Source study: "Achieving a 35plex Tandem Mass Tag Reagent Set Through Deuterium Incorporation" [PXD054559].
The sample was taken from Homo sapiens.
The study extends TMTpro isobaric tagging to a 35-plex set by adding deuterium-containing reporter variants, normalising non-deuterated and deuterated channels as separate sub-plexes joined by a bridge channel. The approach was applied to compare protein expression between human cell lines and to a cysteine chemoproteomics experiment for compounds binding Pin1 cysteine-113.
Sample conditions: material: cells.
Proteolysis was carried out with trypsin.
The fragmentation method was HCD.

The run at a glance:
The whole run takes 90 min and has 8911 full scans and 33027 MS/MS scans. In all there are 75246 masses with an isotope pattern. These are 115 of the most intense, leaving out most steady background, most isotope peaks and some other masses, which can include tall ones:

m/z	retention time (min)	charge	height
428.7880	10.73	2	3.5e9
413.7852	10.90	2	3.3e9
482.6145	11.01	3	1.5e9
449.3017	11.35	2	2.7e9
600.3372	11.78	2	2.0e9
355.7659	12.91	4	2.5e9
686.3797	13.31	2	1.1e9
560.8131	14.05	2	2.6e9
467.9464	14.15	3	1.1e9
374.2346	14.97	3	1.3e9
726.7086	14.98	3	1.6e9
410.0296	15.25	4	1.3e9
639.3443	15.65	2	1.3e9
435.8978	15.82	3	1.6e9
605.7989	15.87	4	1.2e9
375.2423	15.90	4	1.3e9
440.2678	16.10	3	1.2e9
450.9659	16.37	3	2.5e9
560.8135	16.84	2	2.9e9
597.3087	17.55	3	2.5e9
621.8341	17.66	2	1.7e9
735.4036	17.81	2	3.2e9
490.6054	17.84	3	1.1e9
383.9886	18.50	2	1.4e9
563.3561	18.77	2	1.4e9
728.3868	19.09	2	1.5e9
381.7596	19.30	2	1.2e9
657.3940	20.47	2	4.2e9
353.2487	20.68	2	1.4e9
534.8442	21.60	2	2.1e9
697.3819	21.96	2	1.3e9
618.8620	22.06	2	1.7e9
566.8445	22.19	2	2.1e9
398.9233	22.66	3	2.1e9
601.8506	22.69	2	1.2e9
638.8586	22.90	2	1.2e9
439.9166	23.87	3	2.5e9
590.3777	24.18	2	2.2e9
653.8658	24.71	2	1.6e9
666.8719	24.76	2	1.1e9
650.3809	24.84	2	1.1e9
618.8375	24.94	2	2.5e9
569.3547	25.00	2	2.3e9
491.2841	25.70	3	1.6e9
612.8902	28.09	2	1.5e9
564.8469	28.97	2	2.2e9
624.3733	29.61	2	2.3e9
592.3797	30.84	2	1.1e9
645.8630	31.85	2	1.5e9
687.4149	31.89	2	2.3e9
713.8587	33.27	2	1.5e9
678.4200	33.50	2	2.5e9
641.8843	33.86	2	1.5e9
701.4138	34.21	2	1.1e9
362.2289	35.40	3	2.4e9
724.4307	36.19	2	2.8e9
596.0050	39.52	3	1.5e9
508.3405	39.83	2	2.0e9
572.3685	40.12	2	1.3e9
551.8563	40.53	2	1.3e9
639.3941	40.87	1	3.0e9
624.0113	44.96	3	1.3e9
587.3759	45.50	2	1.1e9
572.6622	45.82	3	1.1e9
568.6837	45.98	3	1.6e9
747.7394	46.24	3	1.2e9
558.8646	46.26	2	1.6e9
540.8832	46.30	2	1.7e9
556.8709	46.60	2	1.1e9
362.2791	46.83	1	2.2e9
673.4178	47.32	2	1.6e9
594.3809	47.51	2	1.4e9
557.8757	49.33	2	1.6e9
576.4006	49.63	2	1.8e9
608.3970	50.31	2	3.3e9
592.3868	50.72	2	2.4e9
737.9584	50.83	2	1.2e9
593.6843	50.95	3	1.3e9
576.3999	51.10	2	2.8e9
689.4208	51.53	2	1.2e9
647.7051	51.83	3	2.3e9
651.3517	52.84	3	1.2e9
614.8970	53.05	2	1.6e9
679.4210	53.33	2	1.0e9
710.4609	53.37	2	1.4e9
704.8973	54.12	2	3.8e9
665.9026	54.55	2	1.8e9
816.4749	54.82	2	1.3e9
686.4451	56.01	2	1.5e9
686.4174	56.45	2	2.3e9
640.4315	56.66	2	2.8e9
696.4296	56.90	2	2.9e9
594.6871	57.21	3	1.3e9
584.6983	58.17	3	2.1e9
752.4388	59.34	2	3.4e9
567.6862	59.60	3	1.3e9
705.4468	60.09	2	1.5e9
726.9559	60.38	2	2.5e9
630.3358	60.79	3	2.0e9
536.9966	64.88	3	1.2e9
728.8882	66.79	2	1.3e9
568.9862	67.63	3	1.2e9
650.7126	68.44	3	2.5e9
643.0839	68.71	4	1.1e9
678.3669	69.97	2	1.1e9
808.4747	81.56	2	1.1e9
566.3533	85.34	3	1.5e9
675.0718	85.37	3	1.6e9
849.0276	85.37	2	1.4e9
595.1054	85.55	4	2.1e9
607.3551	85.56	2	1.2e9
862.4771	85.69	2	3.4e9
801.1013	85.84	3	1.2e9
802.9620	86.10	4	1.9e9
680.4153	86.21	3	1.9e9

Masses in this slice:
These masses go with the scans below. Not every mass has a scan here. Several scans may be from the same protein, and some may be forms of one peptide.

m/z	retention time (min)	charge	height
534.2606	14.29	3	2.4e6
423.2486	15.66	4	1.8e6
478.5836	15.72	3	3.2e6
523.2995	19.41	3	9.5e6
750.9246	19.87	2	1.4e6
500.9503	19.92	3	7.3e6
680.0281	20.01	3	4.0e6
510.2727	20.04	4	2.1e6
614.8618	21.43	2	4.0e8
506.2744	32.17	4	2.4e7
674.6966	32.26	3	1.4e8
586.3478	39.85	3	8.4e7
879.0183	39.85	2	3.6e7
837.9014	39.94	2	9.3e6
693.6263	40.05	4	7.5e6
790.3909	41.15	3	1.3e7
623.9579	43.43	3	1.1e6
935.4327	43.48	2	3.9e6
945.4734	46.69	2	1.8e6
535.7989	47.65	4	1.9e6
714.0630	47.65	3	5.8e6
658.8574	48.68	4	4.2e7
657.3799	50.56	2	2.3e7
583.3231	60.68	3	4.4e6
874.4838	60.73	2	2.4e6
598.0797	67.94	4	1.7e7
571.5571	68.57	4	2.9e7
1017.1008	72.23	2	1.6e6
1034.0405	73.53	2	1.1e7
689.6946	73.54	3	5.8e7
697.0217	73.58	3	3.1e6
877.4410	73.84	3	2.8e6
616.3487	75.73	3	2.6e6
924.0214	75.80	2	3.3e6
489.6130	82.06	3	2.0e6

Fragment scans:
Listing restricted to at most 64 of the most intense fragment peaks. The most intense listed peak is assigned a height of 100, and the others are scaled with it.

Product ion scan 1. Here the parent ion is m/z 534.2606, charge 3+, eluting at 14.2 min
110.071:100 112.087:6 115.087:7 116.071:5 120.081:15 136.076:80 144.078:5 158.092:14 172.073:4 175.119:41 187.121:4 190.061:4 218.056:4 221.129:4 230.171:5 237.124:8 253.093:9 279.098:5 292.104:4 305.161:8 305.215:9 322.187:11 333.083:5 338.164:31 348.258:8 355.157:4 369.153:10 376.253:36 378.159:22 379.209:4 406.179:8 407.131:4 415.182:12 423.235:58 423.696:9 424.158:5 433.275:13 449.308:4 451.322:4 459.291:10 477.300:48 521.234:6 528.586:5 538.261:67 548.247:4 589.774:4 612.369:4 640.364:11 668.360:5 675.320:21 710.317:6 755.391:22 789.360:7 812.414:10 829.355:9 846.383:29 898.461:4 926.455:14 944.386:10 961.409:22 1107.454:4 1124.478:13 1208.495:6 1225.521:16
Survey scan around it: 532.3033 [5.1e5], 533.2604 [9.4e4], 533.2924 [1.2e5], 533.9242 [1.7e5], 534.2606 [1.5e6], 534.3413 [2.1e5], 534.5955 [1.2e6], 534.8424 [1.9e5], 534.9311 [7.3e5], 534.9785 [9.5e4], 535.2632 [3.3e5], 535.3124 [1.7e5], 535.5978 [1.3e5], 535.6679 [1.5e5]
ID: (tmtpro)-ATYDGNHDTFR
Conf.: very strong
Protein: ER lumen protein-retaining receptor 2 (KDELR2, P33947) (or a close relative)
Interpreted peaks: 110.07 = immonium H, 112.09 = immonium R-NH3, 120.08 = immonium F, 136.08 = immonium Y, 144.08 = internal GN-CO, 158.09 = y1-NH3, 172.07 = internal GN, 175.12 = y1, 253.09 = internal HD, 279.10 = internal YD, 305.16 = y2-NH3, 305.22 = cleaved tag, 322.19 = y2, 338.16 = y5++, 348.26 = a1, 376.25 = b1, 415.18 = y7-NH3++, 423.24 = y3, 423.70 = y7++, 424.16 = internal DGNH, 449.31 = a2, 459.29 = b2-H2O, 477.30 = b2, 521.23 = y4-NH3, 528.59 = precursor-NH3+++, 538.26 = y4, 589.77 = b8++, 612.37 = a3, 640.36 = b3, 675.32 = y5, 755.39 = b4, 789.36 = y6, 812.41 = b5, 829.36 = y7-NH3, 846.38 = y7, 898.46 = a6, 926.46 = b6, 944.39 = y8-NH3, 961.41 = y8, 1107.45 = y9-NH3, 1124.48 = y9, 1208.50 = y10-NH3, 1225.52 = y10

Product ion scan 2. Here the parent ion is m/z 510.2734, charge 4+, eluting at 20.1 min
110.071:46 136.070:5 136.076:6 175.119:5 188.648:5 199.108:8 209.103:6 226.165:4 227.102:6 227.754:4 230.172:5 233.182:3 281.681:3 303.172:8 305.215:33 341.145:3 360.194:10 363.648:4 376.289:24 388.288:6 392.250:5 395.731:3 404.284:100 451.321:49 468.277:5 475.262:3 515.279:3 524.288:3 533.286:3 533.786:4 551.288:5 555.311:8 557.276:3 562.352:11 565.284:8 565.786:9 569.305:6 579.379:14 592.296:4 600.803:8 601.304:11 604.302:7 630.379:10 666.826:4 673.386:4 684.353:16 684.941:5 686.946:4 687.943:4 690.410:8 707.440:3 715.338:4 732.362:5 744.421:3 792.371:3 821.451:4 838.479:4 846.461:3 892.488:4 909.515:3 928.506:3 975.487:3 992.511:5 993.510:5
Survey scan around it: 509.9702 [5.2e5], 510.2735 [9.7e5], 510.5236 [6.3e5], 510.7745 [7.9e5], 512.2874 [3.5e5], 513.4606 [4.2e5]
ID: (tmtpro)-VPENTM(ox)HAMQQK(tmtpro)
Conf.: very strong
Protein: Alpha-actinin-1 (ACTN1, P12814)
Interpreted peaks: 110.07 = immonium H, 199.11 = internal PE-CO, 209.10 = internal HA, 226.17 = y1++, 227.10 = internal PE, 281.68 = y2-NH3++, 305.22 = cleaved tag, 341.15 = internal PEN, 376.29 = a1, 404.28 = b1, 451.32 = y1, 515.28 = y6-NH3++, 562.35 = y2-NH3, 565.28 = b7++, 565.79 = b7++ iso1, 579.38 = y2, 592.30 = b8-NH3++, 600.80 = b8++, 601.30 = b8++ iso1, 630.38 = b3, 690.41 = y3-NH3, 707.44 = y3, 744.42 = b4, 821.45 = y4-NH3, 838.48 = y4, 892.49 = y5-NH3, 909.52 = y5, 928.51 = b6-CH4SO, 975.49 = b6-NH3, 992.51 = b6, 993.51 = b6 iso1

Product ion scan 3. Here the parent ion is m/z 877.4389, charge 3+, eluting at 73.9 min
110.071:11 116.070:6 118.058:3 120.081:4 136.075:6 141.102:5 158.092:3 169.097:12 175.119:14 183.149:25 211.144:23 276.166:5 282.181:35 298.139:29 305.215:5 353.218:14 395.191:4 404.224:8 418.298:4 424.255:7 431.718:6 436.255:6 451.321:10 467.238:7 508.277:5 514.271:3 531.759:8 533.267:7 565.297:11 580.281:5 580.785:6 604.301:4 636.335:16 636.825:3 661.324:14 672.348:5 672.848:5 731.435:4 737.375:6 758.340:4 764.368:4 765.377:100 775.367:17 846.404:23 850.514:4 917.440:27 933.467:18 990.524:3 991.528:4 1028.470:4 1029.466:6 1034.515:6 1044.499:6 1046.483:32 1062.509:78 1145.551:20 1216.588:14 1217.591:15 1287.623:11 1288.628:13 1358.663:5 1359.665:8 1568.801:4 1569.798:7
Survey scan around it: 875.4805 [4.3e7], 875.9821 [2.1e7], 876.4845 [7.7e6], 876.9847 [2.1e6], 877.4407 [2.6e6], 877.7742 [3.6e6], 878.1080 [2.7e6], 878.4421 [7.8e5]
ID: (tmtpro)-MEAEPAEPLAAAVEAANGAEQTR
Conf.: very strong
Protein: Smoothelin (SMTN, P53814)
Interpreted peaks: 141.10 = internal PA-CO, 158.09 = y1-NH3, 169.10 = internal PA, 175.12 = y1, 183.15 = internal PL-CO, 211.14 = internal PL, 276.17 = y2, 282.18 = internal PLA, 298.14 = internal AEP, 305.22 = cleaved tag, 353.22 = internal PLAA, 395.19 = internal PAEP, 404.22 = y3, 424.26 = internal PLAAA, 436.26 = b1, 508.28 = internal PAEPL, 533.27 = y4, 565.30 = b2, 604.30 = y5, 636.34 = b3, 661.32 = y6, 758.34 = y7-NH3, 765.38 = b4, 775.37 = y7, 846.40 = y8, 917.44 = y9, 933.47 = b6, 1028.47 = y10-H2O, 1029.47 = y10-NH3, 1034.52 = a7, 1044.50 = b7-H2O, 1046.48 = y10, 1062.51 = b7, 1145.55 = y11, 1216.59 = y12, 1217.59 = y12 iso1, 1287.62 = y13, 1288.63 = y13 iso1, 1358.66 = y14, 1359.67 = y14 iso1, 1568.80 = y16

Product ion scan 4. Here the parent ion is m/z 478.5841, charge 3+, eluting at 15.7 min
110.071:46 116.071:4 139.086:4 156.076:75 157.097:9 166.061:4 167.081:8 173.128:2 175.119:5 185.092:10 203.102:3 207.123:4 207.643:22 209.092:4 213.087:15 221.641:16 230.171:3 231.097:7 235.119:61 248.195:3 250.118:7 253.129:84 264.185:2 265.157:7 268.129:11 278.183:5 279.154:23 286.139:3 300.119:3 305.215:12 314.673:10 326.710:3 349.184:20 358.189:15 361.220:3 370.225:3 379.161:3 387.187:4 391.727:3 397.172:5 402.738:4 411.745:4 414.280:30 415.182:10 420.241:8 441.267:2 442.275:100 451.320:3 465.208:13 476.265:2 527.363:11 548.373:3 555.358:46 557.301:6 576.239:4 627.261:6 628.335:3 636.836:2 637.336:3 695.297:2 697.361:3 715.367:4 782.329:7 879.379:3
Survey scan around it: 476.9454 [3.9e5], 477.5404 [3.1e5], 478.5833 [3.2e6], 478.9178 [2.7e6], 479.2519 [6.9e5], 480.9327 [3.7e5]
ID: (tmtpro)-HLPSTEPDPH
Conf.: very strong
Protein: Heterogeneous nuclear ribonucleoprotein U-like protein 1 (HNRNPUL1, Q9BUJ2)
Interpreted peaks: 110.07 = immonium H, 156.08 = y1, 157.10 = internal PS-CO, 167.08 = internal PS-H2O, 185.09 = internal PS, 203.10 = internal TE-CO, 213.09 = internal PD, 221.64 = b1++, 231.10 = internal TE, 235.12 = y2-H2O, 253.13 = y2, 268.13 = internal PST-H2O, 278.18 = b2++, 286.14 = internal PST, 305.22 = cleaved tag, 326.71 = b3++, 361.22 = b4-H2O++, 370.23 = b4++, 411.75 = b5-H2O++, 414.28 = a1, 415.18 = internal PSTE, 442.28 = b1, 465.21 = y4, 476.27 = b6-H2O++, 527.36 = a2, 555.36 = b2, 576.24 = y5-H2O, 627.26 = internal PSTEPD, 695.30 = y6, 782.33 = y7, 879.38 = y8

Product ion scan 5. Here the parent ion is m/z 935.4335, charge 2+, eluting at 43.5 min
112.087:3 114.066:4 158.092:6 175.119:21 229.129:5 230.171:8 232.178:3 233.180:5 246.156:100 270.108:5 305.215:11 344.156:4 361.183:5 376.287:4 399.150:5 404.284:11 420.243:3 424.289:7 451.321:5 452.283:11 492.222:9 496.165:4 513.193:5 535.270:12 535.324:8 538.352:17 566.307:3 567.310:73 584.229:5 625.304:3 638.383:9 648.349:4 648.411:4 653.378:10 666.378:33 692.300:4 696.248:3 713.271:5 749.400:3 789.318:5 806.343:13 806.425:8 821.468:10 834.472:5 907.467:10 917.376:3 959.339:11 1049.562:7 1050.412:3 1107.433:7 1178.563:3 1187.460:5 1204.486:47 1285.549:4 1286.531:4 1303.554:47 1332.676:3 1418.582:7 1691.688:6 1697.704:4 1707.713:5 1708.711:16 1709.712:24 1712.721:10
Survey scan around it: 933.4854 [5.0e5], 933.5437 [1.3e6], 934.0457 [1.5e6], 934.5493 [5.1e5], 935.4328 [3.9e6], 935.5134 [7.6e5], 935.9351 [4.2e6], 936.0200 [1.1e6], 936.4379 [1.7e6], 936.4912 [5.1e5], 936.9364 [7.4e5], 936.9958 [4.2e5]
ID: (tmtpro)-FDVPGDENAEMDAR
Conf.: very strong
Protein: Ras GTPase-activating-like protein IQGAP1 (IQGAP1, P46940)
Interpreted peaks: 112.09 = immonium R-NH3, 158.09 = y1-NH3, 175.12 = y1, 229.13 = y2-NH3, 246.16 = y2, 270.11 = internal PGD, 305.22 = cleaved tag, 344.16 = y3-NH3, 361.18 = y3, 399.15 = internal PGDE, 424.29 = a1, 452.28 = b1, 492.22 = y4, 513.19 = internal PGDEN, 567.31 = b2, 584.23 = internal PGDENA, 638.38 = a3, 666.38 = b3, 692.30 = y6, 789.32 = y7-NH3, 806.34 = y7, 917.38 = y8-H2O, 1050.41 = y9, 1107.43 = y10, 1178.56 = b8, 1187.46 = y11-NH3, 1204.49 = y11, 1285.55 = y12-H2O, 1286.53 = y12-NH3, 1303.55 = y12, 1418.58 = y13

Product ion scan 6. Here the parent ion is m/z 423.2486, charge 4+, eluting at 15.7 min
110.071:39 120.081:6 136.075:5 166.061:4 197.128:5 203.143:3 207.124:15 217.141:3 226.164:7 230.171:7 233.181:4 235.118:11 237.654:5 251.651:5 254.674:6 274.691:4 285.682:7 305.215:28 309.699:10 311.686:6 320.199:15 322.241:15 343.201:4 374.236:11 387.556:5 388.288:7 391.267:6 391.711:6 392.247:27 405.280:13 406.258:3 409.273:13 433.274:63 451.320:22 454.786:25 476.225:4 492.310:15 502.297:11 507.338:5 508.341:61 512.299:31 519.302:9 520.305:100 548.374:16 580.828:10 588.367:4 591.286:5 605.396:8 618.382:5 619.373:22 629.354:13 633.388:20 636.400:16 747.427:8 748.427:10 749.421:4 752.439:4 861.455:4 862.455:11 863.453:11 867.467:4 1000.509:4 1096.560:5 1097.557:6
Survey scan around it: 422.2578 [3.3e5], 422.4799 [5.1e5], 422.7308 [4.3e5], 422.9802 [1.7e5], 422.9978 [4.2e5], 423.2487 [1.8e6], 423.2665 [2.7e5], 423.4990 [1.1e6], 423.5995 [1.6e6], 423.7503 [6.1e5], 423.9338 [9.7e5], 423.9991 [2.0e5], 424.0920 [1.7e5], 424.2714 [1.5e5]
ID: (tmtpro)-QPHN(deam)GFRPK(tmtpro)
Conf.: very strong
Protein: SPATS2-like protein (SPATS2L, Q9NUQ6)
Interpreted peaks: 110.07 = immonium H, 120.08 = immonium F, 226.16 = y1++, 274.69 = y2++, 305.22 = cleaved tag, 387.56 = y7+++, 391.71 = b4++, 405.28 = a1, 433.27 = b1, 451.32 = y1, 454.79 = y5++, 476.23 = internal N(deam)GFR, 512.30 = y6++, 548.37 = y2, 580.83 = y7++, 629.35 = y8++

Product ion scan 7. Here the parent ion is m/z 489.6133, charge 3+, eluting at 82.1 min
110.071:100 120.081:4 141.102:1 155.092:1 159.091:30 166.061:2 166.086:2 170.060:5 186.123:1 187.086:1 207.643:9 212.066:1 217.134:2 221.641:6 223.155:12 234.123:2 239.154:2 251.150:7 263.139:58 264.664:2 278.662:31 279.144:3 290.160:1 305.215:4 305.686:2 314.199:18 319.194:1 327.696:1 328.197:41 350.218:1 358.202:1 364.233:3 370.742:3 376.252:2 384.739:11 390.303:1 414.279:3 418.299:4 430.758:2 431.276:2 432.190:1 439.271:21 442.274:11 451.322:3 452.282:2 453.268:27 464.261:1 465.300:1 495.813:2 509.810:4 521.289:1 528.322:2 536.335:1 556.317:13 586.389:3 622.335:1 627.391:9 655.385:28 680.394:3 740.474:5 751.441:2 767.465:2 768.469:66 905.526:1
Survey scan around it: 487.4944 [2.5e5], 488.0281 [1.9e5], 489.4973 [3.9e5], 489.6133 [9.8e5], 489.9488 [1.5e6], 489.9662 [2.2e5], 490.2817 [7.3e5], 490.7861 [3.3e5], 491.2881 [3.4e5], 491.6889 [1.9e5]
ID: (tmtpro)-HNVLHLWPF
Conf.: very strong
Protein: [F-actin]-monooxygenase MICAL1 (MICAL1, Q8TDZ2)
Interpreted peaks: 110.07 = immonium H, 120.08 = immonium F, 159.09 = immonium W, 166.09 = y1, 221.64 = b1++, 223.16 = internal LH-CO, 251.15 = internal LH, 263.14 = y2, 278.66 = b2++, 305.22 = cleaved tag, 319.19 = b3-H2O++, 328.20 = b3++, 350.22 = internal VLH, 364.23 = internal LHL, 384.74 = b4++, 414.28 = a1, 442.27 = b1, 453.27 = b5++, 464.26 = internal NVLH, 509.81 = b6++, 528.32 = a2, 556.32 = b2, 627.39 = a3, 655.39 = b3, 740.47 = a4, 751.44 = b4-NH3, 768.47 = b4, 905.53 = b5

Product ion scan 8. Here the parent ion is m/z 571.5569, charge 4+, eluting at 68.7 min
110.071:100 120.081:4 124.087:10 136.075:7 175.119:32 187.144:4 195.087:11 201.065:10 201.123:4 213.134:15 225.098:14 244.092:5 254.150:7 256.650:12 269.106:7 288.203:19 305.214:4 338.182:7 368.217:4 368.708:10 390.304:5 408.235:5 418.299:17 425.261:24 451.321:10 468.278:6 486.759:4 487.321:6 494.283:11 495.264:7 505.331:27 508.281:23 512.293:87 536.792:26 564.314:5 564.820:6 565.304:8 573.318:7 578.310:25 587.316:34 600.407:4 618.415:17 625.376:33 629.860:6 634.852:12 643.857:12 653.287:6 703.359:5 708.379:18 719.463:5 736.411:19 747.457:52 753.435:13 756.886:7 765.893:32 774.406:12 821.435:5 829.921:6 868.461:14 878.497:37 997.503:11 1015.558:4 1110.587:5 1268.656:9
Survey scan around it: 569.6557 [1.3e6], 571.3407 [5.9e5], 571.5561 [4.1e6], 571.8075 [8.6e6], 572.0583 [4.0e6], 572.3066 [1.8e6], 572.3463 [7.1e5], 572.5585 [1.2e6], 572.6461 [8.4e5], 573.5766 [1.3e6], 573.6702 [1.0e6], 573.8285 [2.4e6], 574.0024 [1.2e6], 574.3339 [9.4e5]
ID: (tmtpro)-ISIEMHGTLEDQLSHLR
Conf.: very strong
Protein: Alpha-actinin-1 (ACTN1, P12814)
Interpreted peaks: 110.07 = immonium H, 175.12 = y1, 195.09 = internal HG, 201.12 = internal SI, 213.13 = y3++, 225.10 = internal SH, 244.09 = internal DQ, 256.65 = y4++, 269.11 = internal MH, 288.20 = y2, 305.21 = cleaved tag, 338.18 = internal LSH, 368.22 = y6-H2O++, 368.71 = y6-NH3++, 390.30 = a1, 408.24 = y3-NH3, 418.30 = b1, 425.26 = y3, 487.32 = b2-H2O, 494.28 = y4-H2O, 495.26 = y4-NH3, 505.33 = b2, 508.28 = b6++, 512.29 = y4, 536.79 = b7++, 578.31 = b8-H2O++, 587.32 = b8++, 600.41 = b3-H2O, 618.42 = b3, 625.38 = y5, 634.85 = b9-H2O++, 643.86 = b9++, 703.36 = y12++, 708.38 = b10++, 719.46 = a4, 736.41 = y6-NH3, 747.46 = b4, 753.44 = y6, 756.89 = b11-H2O++, 765.89 = b11++, 829.92 = b12++, 868.46 = y7, 878.50 = b5, 997.50 = y8, 1015.56 = b6, 1110.59 = y9, 1268.66 = y11

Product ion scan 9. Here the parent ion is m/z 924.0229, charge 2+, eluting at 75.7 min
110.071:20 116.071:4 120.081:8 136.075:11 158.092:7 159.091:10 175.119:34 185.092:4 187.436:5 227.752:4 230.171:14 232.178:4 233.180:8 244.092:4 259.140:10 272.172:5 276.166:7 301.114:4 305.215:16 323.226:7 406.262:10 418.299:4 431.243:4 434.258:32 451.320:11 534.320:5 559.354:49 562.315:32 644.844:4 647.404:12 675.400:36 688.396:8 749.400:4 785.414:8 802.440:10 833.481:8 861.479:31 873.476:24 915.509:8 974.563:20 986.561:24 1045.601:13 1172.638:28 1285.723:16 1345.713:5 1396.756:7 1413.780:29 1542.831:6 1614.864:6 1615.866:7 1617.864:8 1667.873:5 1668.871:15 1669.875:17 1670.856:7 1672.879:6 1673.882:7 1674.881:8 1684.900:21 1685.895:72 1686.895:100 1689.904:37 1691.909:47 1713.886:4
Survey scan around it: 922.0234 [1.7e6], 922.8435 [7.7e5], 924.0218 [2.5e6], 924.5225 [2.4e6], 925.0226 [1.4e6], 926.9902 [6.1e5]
ID: (tmtpro)-EQLWLANEGLITR
Conf.: very strong
Protein: Ras GTPase-activating-like protein IQGAP1 (IQGAP1, P46940)
Interpreted peaks: 158.09 = y1-NH3, 159.09 = immonium W, 175.12 = y1, 244.09 = internal NE, 259.14 = y2-NH3, 276.17 = y2, 301.11 = internal NEG, 305.22 = cleaved tag, 406.26 = a1, 434.26 = b1, 534.32 = a2, 559.35 = y5, 562.32 = b2, 647.40 = a3, 675.40 = b3, 688.40 = y6, 785.41 = y7-NH3, 802.44 = y7, 833.48 = a4, 861.48 = b4, 873.48 = y8, 915.51 = precursor-NH3++, 974.56 = b5, 986.56 = y9, 1045.60 = b6, 1172.64 = y10, 1285.72 = y11, 1345.71 = b9, 1396.76 = y12-NH3, 1413.78 = y12

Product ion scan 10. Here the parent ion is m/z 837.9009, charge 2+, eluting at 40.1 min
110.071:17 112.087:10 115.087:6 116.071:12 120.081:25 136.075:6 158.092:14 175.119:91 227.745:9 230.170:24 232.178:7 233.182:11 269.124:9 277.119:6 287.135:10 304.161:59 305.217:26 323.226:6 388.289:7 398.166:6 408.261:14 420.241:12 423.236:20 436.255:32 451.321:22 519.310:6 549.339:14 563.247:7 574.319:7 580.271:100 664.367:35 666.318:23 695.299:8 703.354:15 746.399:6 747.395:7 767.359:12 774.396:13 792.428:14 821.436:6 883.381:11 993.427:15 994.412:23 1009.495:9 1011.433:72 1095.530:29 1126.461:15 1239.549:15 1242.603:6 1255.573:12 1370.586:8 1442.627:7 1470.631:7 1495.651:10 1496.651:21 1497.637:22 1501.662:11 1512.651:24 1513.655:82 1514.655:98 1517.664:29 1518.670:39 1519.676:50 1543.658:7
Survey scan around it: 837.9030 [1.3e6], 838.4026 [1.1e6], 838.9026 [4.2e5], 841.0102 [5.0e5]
ID: (tmtpro)-MLDQSTDFEER
Conf.: very strong
Protein: Smoothelin (SMTN, P53814)
Interpreted peaks: 112.09 = immonium R-NH3, 120.08 = immonium F, 158.09 = y1-NH3, 175.12 = y1, 277.12 = internal FE, 287.14 = y2-NH3, 304.16 = y2, 305.22 = cleaved tag, 408.26 = a1, 436.26 = b1, 549.34 = b2, 563.25 = y4-NH3, 580.27 = y4, 664.37 = b3, 695.30 = y5, 792.43 = b4, 883.38 = y7, 993.43 = y8-H2O, 994.41 = y8-NH3, 1011.43 = y8, 1095.53 = b7, 1126.46 = y9, 1239.55 = y10, 1242.60 = b8

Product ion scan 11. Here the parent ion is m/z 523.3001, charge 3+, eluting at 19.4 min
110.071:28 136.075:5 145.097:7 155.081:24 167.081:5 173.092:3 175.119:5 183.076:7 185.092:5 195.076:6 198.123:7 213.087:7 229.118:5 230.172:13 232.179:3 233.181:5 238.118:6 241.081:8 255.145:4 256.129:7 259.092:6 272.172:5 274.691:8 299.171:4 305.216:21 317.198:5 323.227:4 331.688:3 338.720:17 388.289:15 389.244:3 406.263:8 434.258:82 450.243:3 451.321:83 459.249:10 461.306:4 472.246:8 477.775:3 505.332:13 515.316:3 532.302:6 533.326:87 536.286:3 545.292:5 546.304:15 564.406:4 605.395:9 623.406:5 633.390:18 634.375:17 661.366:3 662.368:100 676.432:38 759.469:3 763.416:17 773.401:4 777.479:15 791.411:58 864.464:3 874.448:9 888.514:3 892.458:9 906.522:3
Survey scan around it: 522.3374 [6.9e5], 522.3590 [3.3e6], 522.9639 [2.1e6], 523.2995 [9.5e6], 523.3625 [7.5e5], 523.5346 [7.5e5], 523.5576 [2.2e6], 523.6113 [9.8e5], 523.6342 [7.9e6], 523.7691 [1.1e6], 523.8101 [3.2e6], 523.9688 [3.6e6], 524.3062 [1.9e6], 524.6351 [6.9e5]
ID: (tmtpro)-LSEEEQPK(tmtpro)
Conf.: moderate
Protein: Retinal homeobox protein Rx (RAX, Q9Y2V3), if the peptide is right
Interpreted peaks: 274.69 = y2++, 305.22 = cleaved tag, 338.72 = y3++, 451.32 = y1, 459.25 = y5-NH3++, 505.33 = b2, 634.38 = b3, 676.43 = y3, 763.42 = b4, 864.46 = a5, 874.45 = b5-H2O, 892.46 = b5

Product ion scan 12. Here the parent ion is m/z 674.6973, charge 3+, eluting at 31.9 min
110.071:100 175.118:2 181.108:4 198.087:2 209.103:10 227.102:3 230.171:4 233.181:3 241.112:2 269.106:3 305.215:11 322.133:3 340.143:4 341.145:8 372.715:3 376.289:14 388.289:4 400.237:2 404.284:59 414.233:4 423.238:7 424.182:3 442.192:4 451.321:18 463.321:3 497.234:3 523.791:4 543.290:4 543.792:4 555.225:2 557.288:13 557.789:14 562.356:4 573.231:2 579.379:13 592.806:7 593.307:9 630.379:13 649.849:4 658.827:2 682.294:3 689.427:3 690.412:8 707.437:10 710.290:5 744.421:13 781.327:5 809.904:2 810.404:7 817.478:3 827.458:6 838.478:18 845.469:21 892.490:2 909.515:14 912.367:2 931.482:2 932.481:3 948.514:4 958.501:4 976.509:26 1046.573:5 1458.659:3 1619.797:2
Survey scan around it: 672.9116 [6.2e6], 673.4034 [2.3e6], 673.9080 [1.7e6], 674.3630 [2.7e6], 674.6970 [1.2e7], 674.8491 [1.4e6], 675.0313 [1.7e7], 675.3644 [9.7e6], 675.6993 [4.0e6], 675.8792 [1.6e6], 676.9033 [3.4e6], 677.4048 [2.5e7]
Against scan 2, the neutral mass is about 15.99 Da lighter. Shared peaks include that scan's b1, b3, b4, y1, y2, y3, y4 and y5. Shifted by that mass, divided by the ion's charge: that scan's b6 to 976.51, b7++ to 557.29, b8++ to 592.81.
ID: (tmtpro)-VPENTMHAMQQK(tmtpro)
Conf.: very strong
Protein: Alpha-actinin-1 (ACTN1, P12814)
Interpreted peaks: 110.07 = immonium H, 181.11 = internal HA-CO, 209.10 = internal HA, 227.10 = internal PE, 241.11 = internal MH-CO, 269.11 = internal MH, 305.22 = cleaved tag, 340.14 = internal MHA, 341.15 = internal PEN, 376.29 = a1, 404.28 = b1, 442.19 = internal PENT, 451.32 = y1, 523.79 = y6++, 557.29 = b7++, 557.79 = b7++ iso1, 562.36 = y2-NH3, 573.23 = internal PENTM, 579.38 = y2, 592.81 = b8++, 593.31 = b8++ iso1, 630.38 = b3, 689.43 = y3-H2O, 690.41 = y3-NH3, 707.44 = y3, 710.29 = internal PENTMH, 744.42 = b4, 809.90 = y11++, 817.48 = a5, 827.46 = b5-H2O, 838.48 = y4, 845.47 = b5, 892.49 = y5-NH3, 909.52 = y5, 948.51 = a6, 958.50 = b6-H2O, 976.51 = b6, 1046.57 = y6

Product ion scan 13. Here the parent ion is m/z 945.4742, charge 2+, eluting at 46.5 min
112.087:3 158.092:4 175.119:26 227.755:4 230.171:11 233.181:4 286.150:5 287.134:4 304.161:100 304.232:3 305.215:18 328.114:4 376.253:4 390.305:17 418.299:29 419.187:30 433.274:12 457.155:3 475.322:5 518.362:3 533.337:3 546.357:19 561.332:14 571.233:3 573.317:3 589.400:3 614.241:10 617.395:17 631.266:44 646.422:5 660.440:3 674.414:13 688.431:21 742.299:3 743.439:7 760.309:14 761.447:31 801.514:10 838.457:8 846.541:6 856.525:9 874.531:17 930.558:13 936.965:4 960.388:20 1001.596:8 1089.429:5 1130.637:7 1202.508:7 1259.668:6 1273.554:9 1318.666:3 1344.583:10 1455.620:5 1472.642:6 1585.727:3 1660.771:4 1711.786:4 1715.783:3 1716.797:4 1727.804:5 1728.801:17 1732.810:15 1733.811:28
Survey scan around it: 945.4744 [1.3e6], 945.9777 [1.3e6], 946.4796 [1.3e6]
ID: (tmtpro)-LQAALEAEEPDDER
Conf.: very strong
Protein: Heterogeneous nuclear ribonucleoprotein U-like protein 1 (HNRNPUL1, Q9BUJ2)
Interpreted peaks: 112.09 = immonium R-NH3, 158.09 = y1-NH3, 175.12 = y1, 286.15 = y2-H2O, 287.13 = y2-NH3, 304.16 = y2, 305.22 = cleaved tag, 328.11 = internal PDD, 390.31 = a1, 418.30 = b1, 419.19 = y3, 457.16 = internal EPDD, 518.36 = a2, 546.36 = b2, 589.40 = a3, 614.24 = y5-NH3, 617.40 = b3, 631.27 = y5, 688.43 = b4, 742.30 = y6-H2O, 760.31 = y6, 801.51 = b5, 930.56 = b6, 936.97 = precursor-NH3++, 960.39 = y8, 1001.60 = b7, 1089.43 = y9, 1130.64 = b8, 1202.51 = y10, 1259.67 = b9, 1273.55 = y11, 1344.58 = y12, 1455.62 = y13-NH3, 1472.64 = y13

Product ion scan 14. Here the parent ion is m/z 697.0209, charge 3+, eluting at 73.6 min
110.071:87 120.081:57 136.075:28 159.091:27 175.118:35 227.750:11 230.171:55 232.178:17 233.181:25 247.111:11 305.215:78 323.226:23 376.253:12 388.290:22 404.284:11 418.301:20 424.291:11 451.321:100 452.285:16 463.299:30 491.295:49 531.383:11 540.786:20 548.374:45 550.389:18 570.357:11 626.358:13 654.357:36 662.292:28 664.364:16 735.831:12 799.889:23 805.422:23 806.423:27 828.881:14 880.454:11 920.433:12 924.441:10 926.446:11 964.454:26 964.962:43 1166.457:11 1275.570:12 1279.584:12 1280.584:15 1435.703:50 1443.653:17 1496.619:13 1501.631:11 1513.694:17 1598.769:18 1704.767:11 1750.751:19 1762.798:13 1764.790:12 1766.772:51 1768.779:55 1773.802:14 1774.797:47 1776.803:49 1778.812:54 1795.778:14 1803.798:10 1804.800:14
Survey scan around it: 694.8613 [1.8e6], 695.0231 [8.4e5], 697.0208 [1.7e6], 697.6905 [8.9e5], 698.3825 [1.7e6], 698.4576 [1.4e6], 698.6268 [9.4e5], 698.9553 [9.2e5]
ID: (tmtpro)-WYPEEYEFAPK(tmtpro), carrying a sodium ion in place of a proton (+21.982 Da) at an undetermined site
Conf.: strong
Protein: Oligoribonuclease, mitochondrial (REXO2, Q9Y3B8)
Interpreted peaks: 120.08 = immonium F, 136.08 = immonium Y, 159.09 = immonium W, 305.22 = cleaved tag, 451.32 = y1, 463.30 = a1, 491.30 = b1, 540.79 = y6++, 548.37 = y2, 626.36 = a2, 654.36 = b2, 799.89 = y10++, 880.45 = b4, 1435.70 = y9, 1598.77 = y10

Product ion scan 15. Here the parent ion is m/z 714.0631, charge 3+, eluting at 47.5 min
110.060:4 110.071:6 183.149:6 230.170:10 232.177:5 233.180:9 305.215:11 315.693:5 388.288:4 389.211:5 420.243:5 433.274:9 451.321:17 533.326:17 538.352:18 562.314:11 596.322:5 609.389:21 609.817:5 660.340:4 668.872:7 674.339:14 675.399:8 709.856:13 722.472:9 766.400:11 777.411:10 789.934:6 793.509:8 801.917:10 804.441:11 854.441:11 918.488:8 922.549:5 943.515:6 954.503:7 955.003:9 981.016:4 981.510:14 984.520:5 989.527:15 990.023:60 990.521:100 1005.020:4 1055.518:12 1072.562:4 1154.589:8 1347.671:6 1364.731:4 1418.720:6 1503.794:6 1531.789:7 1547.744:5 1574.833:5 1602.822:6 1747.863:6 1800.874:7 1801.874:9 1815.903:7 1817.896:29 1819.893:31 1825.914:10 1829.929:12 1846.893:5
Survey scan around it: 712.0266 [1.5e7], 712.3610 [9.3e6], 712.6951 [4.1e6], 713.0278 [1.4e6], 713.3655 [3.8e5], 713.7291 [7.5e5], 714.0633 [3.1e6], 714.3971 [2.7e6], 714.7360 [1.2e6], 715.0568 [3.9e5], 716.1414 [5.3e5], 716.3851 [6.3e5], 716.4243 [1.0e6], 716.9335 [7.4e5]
ID: (tmtpro)-QELEREEEALASK(tmtpro)
Conf.: very strong
Protein: Smoothelin (SMTN, P53814)
Interpreted peaks: 305.22 = cleaved tag, 433.27 = b1, 451.32 = y1, 538.35 = y2, 562.31 = b2, 609.39 = y3, 609.82 = b7++, 668.87 = y9++, 674.34 = b8++, 675.40 = b3, 709.86 = b9++, 722.47 = y4, 766.40 = b10++, 789.93 = y11++, 793.51 = y5, 801.92 = b11++, 804.44 = b4, 922.55 = y6, 943.52 = b5-NH3, 1072.56 = b6-NH3, 1347.67 = b8, 1503.79 = a10, 1531.79 = b10, 1574.83 = a11, 1602.82 = b11

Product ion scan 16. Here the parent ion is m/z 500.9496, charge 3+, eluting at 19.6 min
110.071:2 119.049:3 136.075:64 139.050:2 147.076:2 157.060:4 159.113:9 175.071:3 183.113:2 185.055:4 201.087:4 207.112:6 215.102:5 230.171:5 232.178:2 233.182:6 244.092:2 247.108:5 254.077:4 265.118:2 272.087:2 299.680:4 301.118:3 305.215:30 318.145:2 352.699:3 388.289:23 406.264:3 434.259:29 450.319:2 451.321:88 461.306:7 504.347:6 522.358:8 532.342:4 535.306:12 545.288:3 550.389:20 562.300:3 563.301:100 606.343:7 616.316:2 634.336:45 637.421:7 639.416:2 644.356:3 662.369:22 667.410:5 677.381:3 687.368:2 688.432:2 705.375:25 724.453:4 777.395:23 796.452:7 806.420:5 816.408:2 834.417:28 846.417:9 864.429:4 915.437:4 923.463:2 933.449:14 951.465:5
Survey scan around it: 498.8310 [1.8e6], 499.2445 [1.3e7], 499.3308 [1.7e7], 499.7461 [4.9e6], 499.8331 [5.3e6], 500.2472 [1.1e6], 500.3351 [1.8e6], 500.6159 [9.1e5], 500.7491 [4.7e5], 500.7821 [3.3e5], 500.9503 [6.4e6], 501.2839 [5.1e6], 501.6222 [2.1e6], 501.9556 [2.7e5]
ID: (tmtpro)-EEVDSSVK(tmtpro)
Conf.: very strong
Protein: SPATS2-like protein (SPATS2L, Q9NUQ6)
Interpreted peaks: 147.08 = internal SS-CO, 157.06 = internal SS-H2O, 175.07 = internal SS, 215.10 = internal VD, 305.22 = cleaved tag, 406.26 = a1, 434.26 = b1, 451.32 = y1, 535.31 = a2, 545.29 = b2-H2O, 550.39 = y2, 563.30 = b2, 637.42 = y3, 644.36 = b3-H2O, 662.37 = b3, 724.45 = y4, 777.40 = b4, 846.42 = b5-H2O, 864.43 = b5, 923.46 = a6, 933.45 = b6-H2O, 951.47 = b6

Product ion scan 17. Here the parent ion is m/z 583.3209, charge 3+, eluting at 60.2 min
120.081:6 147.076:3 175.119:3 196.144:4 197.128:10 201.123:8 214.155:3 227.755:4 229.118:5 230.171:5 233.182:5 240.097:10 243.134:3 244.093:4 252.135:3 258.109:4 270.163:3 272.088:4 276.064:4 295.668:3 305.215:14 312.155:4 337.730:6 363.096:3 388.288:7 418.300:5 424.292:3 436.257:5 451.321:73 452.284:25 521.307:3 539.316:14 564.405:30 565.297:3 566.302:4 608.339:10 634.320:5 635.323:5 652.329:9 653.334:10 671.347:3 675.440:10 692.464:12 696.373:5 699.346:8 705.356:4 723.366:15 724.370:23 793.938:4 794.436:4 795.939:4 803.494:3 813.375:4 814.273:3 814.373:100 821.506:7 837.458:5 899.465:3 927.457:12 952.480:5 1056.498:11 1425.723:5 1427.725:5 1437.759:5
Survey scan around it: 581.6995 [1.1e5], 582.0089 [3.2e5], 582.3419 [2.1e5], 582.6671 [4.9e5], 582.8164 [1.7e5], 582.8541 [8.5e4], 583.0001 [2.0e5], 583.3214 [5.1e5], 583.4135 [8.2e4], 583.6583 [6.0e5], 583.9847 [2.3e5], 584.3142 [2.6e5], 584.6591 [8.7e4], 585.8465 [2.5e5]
ID: (tmtpro)-FSC(cam)DIEQLK(tmtpro)
Conf.: very strong
Protein: SPATS2-like protein (SPATS2L, Q9NUQ6)
Interpreted peaks: 120.08 = immonium F, 201.12 = internal DI-CO, 229.12 = internal DI, 240.10 = internal EQ-H2O, 243.13 = internal IE, 258.11 = internal EQ, 276.06 = internal C(cam)D, 305.22 = cleaved tag, 363.10 = internal SC(cam)D, 424.29 = a1, 451.32 = y1, 452.28 = b1, 521.31 = b2-H2O, 539.32 = b2, 564.41 = y2, 671.35 = a3, 675.44 = y3-NH3, 692.46 = y3, 699.35 = b3, 803.49 = y4-H2O, 814.37 = b4, 821.51 = y4, 899.47 = a5, 927.46 = b5, 1056.50 = b6

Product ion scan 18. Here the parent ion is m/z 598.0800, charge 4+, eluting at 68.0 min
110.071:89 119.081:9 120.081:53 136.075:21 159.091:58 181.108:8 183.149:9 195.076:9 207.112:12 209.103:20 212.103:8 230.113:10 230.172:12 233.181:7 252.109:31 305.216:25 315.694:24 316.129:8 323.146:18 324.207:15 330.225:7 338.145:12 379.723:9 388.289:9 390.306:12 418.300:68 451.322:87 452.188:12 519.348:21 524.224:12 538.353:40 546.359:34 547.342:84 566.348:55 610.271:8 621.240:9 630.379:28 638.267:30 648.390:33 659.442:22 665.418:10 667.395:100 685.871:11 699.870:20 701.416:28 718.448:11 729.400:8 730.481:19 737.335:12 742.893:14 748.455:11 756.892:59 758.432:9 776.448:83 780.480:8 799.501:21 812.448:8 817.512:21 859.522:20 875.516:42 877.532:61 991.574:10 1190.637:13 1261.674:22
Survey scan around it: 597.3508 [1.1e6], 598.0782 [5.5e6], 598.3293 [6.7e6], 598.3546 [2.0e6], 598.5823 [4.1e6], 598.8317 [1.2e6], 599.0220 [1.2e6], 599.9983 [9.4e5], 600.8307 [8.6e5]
ID: (tmtpro)-LETQVWEAHNPLTDK(tmtpro)
Conf.: very strong
Protein: Metastasis-associated protein MTA1 (MTA1, Q13330)
Interpreted peaks: 110.07 = immonium H, 159.09 = immonium W, 181.11 = internal AH-CO, 209.10 = internal AH, 212.10 = internal NP, 230.11 = internal TQ, 252.11 = internal HN, 305.22 = cleaved tag, 316.13 = internal WE, 323.15 = internal AHN, 338.15 = internal EAH, 390.31 = a1, 418.30 = b1, 451.32 = y1, 452.19 = internal EAHN, 519.35 = a2, 524.22 = internal WEAH, 547.34 = b2, 566.35 = y2, 630.38 = b3-H2O, 648.39 = b3, 667.40 = y3, 699.87 = b9++, 748.46 = a4, 756.89 = b10++, 758.43 = b4-H2O, 776.45 = b4, 780.48 = y4, 859.52 = y5-H2O, 875.52 = b5, 877.53 = y5, 991.57 = y6, 1190.64 = b7, 1261.67 = b8

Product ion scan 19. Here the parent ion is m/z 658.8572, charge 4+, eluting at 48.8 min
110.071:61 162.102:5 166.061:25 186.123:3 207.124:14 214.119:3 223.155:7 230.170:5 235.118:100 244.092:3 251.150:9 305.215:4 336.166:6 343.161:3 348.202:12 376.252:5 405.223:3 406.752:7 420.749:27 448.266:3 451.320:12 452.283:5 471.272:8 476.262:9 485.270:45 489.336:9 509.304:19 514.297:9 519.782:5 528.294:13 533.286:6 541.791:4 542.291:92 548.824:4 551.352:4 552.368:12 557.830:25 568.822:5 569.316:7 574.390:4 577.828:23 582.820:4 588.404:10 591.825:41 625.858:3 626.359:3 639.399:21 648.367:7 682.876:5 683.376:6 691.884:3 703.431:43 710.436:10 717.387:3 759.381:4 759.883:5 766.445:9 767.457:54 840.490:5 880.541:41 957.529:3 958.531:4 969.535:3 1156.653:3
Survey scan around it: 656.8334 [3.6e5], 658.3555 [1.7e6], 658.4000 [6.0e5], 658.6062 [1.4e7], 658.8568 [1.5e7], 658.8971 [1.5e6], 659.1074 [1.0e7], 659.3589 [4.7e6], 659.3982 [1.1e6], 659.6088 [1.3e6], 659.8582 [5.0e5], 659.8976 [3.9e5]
ID: no confident match

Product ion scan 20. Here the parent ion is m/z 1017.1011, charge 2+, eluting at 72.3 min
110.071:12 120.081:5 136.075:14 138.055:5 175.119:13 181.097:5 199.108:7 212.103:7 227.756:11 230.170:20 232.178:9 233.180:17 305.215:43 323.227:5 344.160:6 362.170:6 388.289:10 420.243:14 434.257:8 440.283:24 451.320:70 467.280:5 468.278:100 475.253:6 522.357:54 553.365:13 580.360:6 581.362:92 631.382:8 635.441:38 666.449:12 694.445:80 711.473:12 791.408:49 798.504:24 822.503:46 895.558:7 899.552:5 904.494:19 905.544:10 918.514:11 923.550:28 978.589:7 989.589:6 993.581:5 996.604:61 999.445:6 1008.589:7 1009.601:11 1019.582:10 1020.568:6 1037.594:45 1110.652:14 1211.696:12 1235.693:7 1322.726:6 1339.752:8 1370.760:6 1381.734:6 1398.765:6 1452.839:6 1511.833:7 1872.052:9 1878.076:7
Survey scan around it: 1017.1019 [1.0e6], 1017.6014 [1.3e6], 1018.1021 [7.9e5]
ID: (tmtpro)-YLLQTNPTYLAK(tmtpro)
Conf.: very strong
Protein: Ras GTPase-activating-like protein IQGAP1 (IQGAP1, P46940)
Interpreted peaks: 136.08 = immonium Y, 181.10 = internal PT-H2O, 199.11 = internal PT, 212.10 = internal NP, 305.22 = cleaved tag, 344.16 = internal PTY-H2O, 362.17 = internal PTY, 440.28 = a1, 451.32 = y1, 468.28 = b1, 475.25 = internal PTYL, 522.36 = y2, 553.37 = a2, 581.36 = b2, 635.44 = y3, 666.45 = a3, 694.45 = b3, 798.50 = y4, 822.50 = b4, 895.56 = a5, 899.55 = y5, 905.54 = b5-H2O, 923.55 = b5, 978.59 = y6-H2O, 996.60 = y6, 1008.59 = precursor-NH3++, 1009.60 = a6, 1019.58 = b6-H2O, 1020.57 = b6-NH3, 1037.59 = b6, 1110.65 = y7, 1211.70 = y8, 1235.69 = b8, 1322.73 = y9-NH3, 1339.75 = y9, 1370.76 = a9, 1381.73 = b9-NH3, 1398.77 = b9, 1452.84 = y10, 1511.83 = b10

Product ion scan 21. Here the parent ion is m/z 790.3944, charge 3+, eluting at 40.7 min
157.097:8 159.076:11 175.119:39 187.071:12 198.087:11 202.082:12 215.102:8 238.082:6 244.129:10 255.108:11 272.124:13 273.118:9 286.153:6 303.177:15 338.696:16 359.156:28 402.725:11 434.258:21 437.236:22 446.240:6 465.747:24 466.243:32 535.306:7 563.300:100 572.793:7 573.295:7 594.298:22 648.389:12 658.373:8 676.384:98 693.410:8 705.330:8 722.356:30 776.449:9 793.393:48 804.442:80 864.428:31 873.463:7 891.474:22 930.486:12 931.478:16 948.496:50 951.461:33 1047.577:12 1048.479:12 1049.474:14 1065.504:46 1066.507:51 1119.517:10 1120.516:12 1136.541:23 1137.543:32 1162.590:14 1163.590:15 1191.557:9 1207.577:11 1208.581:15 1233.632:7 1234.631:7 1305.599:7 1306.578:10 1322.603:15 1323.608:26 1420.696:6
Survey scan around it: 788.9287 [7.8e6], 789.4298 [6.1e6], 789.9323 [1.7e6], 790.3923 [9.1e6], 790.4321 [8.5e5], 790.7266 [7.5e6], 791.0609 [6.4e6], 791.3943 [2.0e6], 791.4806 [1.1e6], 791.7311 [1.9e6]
ID: (tmtpro)-EELQSGVDAANSAAQQYQR
Conf.: very strong
Protein: Ras GTPase-activating-like protein IQGAP1 (IQGAP1, P46940)
Interpreted peaks: 157.10 = internal GV, 159.08 = internal SA, 175.12 = y1, 187.07 = internal DA, 202.08 = internal NS, 215.10 = internal VD, 244.13 = internal SGV, 255.11 = internal QSG-H2O, 272.12 = internal GVD, 273.12 = internal QSG, 286.15 = y2-NH3, 303.18 = y2, 359.16 = internal SGVD, 434.26 = b1, 466.24 = y3, 535.31 = a2, 563.30 = b2, 594.30 = y4, 648.39 = a3, 658.37 = b3-H2O, 676.38 = b3, 705.33 = y5-NH3, 722.36 = y5, 776.45 = a4, 793.39 = y6, 804.44 = b4, 864.43 = y7, 873.46 = b5-H2O, 891.47 = b5, 930.49 = b6-H2O, 931.48 = b6-NH3, 948.50 = b6, 951.46 = y8, 1048.48 = y9-NH3, 1049.47 = y9-NH3 iso1, 1065.50 = y9, 1066.51 = y9 iso1, 1119.52 = y10-NH3, 1120.52 = y10-NH3 iso1, 1136.54 = y10, 1137.54 = y10 iso1, 1162.59 = b8, 1163.59 = b8 iso1, 1207.58 = y11, 1208.58 = y11 iso1, 1233.63 = b9, 1234.63 = b9 iso1, 1322.60 = y12

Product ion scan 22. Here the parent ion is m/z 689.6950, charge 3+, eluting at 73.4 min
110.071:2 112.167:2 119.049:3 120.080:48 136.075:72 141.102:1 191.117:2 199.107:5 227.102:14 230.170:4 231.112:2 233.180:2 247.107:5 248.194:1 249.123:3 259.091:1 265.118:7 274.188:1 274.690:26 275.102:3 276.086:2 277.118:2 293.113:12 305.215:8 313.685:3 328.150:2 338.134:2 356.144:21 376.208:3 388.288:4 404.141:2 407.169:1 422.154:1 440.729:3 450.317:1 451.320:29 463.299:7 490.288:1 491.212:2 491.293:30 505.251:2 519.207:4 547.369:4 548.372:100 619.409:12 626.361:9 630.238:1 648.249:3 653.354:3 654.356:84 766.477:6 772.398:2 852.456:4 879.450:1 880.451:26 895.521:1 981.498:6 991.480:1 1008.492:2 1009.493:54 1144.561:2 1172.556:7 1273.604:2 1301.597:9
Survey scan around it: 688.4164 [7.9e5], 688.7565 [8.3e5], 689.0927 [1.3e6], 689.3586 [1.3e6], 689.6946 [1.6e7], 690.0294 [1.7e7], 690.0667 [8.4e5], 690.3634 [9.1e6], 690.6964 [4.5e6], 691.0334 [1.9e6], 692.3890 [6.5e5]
Relative to scan 14, this peptide measures about 21.98 Da lighter. The peaks in common include that scan's b1, b2, b4, y1 and y2.
ID: (tmtpro)-WYPEEYEFAPK(tmtpro)
Conf.: very strong
Protein: Oligoribonuclease, mitochondrial (REXO2, Q9Y3B8)
Interpreted peaks: 120.08 = immonium F, 136.08 = immonium Y, 199.11 = internal PE-CO, 227.10 = internal PE, 249.12 = internal EF-CO, 259.09 = internal EE, 265.12 = internal EY-CO, 274.69 = y2++, 275.10 = internal EY-H2O, 277.12 = internal EF, 293.11 = internal EY, 305.22 = cleaved tag, 338.13 = internal PEE-H2O, 356.14 = internal PEE, 422.15 = internal EEY, 451.32 = y1, 463.30 = a1, 491.29 = b1, 519.21 = internal YPEE, 548.37 = y2, 619.41 = y3, 626.36 = a2, 648.25 = internal PEEYE, 654.36 = b2, 766.48 = y4, 852.46 = a4, 880.45 = b4, 895.52 = y5, 981.50 = a5, 991.48 = b5-H2O, 1009.49 = b5, 1144.56 = a6, 1172.56 = b6, 1273.60 = a7, 1301.60 = b7

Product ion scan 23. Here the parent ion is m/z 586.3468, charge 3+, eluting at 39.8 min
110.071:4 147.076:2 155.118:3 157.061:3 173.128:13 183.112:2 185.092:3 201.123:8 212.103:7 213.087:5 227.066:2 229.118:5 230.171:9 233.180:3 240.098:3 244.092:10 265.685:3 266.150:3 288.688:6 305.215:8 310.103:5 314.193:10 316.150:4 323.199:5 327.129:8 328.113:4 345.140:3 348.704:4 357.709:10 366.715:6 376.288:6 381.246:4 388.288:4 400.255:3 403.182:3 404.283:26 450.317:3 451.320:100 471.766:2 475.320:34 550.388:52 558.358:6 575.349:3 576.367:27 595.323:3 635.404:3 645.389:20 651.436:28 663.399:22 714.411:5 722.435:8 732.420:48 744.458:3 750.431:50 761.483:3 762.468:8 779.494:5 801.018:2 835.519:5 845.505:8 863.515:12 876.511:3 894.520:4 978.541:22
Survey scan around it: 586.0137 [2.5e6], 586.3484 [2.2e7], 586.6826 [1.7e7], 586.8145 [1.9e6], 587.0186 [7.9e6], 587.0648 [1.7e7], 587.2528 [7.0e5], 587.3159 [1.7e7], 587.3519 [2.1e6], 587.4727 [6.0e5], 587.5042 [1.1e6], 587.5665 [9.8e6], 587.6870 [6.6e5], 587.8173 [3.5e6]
ID: (tmtpro)-VATSSLDQTVK(tmtpro)
Conf.: very strong
Protein: WD repeat-containing protein 18 (WDR18, Q9BV38)
Interpreted peaks: 173.13 = internal SL-CO, 183.11 = internal SL-H2O, 201.12 = internal SL, 229.12 = internal LD, 244.09 = internal DQ, 305.22 = cleaved tag, 316.15 = internal SLD, 327.13 = internal DQT-H2O, 345.14 = internal DQT, 376.29 = a1, 381.25 = y4-H2O++, 403.18 = internal SSLD, 404.28 = b1, 451.32 = y1, 475.32 = b2, 550.39 = y2, 558.36 = b3-H2O, 576.37 = b3, 635.40 = a4, 645.39 = b4-H2O, 651.44 = y3, 663.40 = b4, 722.44 = a5, 732.42 = b5-H2O, 750.43 = b5, 761.48 = y4-H2O, 762.47 = y4-NH3, 779.49 = y4, 835.52 = a6, 845.51 = b6-H2O, 863.52 = b6, 876.51 = y5-H2O, 894.52 = y5, 978.54 = b7

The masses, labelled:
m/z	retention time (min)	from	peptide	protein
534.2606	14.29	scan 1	(tmtpro)-ATYDGNHDTFR	KDELR2 (or a close relative)
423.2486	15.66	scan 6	(tmtpro)-QPHN(deam)GFRPK(tmtpro)	SPATS2L
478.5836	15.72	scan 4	(tmtpro)-HLPSTEPDPH	HNRNPUL1
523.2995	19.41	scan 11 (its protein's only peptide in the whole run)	(tmtpro)-LSEEEQPK(tmtpro) (uncertain)	RAX, if the peptide is right (rests on one peptide)
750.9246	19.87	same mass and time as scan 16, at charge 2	(tmtpro)-EEVDSSVK(tmtpro)	SPATS2L
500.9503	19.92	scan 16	(tmtpro)-EEVDSSVK(tmtpro)	SPATS2L
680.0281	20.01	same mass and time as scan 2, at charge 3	(tmtpro)-VPENTM(ox)HAMQQK(tmtpro)	ACTN1
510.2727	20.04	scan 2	(tmtpro)-VPENTM(ox)HAMQQK(tmtpro)	ACTN1
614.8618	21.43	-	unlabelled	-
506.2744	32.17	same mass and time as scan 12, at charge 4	(tmtpro)-VPENTMHAMQQK(tmtpro)	ACTN1
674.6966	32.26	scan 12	(tmtpro)-VPENTMHAMQQK(tmtpro)	ACTN1
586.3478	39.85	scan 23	(tmtpro)-VATSSLDQTVK(tmtpro)	WDR18
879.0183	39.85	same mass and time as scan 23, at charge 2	(tmtpro)-VATSSLDQTVK(tmtpro)	WDR18
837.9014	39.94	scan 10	(tmtpro)-MLDQSTDFEER	SMTN
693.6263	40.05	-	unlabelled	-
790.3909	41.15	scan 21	(tmtpro)-EELQSGVDAANSAAQQYQR	IQGAP1
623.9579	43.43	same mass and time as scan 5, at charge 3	(tmtpro)-FDVPGDENAEMDAR	IQGAP1
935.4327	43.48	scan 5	(tmtpro)-FDVPGDENAEMDAR	IQGAP1
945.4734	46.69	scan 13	(tmtpro)-LQAALEAEEPDDER	HNRNPUL1
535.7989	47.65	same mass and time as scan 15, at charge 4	(tmtpro)-QELEREEEALASK(tmtpro)	SMTN
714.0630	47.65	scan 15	(tmtpro)-QELEREEEALASK(tmtpro)	SMTN
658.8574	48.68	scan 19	unlabelled	-
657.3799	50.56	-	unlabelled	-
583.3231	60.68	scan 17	(tmtpro)-FSC(cam)DIEQLK(tmtpro)	SPATS2L
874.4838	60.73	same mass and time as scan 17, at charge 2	(tmtpro)-FSC(cam)DIEQLK(tmtpro)	SPATS2L
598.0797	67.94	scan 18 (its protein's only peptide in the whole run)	(tmtpro)-LETQVWEAHNPLTDK(tmtpro)	MTA1 (rests on one peptide)
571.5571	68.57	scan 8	(tmtpro)-ISIEMHGTLEDQLSHLR	ACTN1
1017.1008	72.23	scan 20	(tmtpro)-YLLQTNPTYLAK(tmtpro)	IQGAP1
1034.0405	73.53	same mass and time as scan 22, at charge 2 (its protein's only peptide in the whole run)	(tmtpro)-WYPEEYEFAPK(tmtpro)	REXO2 (rests on one peptide)
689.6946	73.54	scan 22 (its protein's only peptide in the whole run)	(tmtpro)-WYPEEYEFAPK(tmtpro)	REXO2 (rests on one peptide)
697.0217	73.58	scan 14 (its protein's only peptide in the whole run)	(tmtpro)-WYPEEYEFAPK(tmtpro) with a sodium ion in place of a proton (+21.982 Da); the site is not settled	REXO2 (rests on one peptide)
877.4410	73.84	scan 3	(tmtpro)-MEAEPAEPLAAAVEAANGAEQTR	SMTN
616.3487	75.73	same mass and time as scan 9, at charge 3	(tmtpro)-EQLWLANEGLITR	IQGAP1
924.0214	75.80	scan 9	(tmtpro)-EQLWLANEGLITR	IQGAP1
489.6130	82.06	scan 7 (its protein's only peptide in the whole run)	(tmtpro)-HNVLHLWPF	MICAL1 (rests on one peptide)

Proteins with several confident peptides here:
- Scans 2, 8 and 12: 2 peptides of Alpha-actinin-1 (ACTN1, P12814). These scans cover residues 301-312 and 656-672 of its 892 residues.
- Scans 3, 10 and 15: 3 peptides of Smoothelin (SMTN, P53814). These scans cover residues 40-52, 545-567 and 595-605 of its 917 residues.
- Scans 4 and 13: 2 peptides of Heterogeneous nuclear ribonucleoprotein U-like protein 1 (HNRNPUL1, Q9BUJ2). These scans cover residues 33-46 and 271-280 of its 856 residues.
- Scans 5, 9, 20 and 21: 4 peptides of Ras GTPase-activating-like protein IQGAP1 (IQGAP1, P46940). These scans cover residues 369-387, 739-751, 977-988 and 1369-1382 of its 1657 residues.
- Scans 6, 16 and 17: 3 peptides of SPATS2-like protein (SPATS2L, Q9NUQ6). These scans cover residues 244-251, 337-345 and 474-482 of its 558 residues.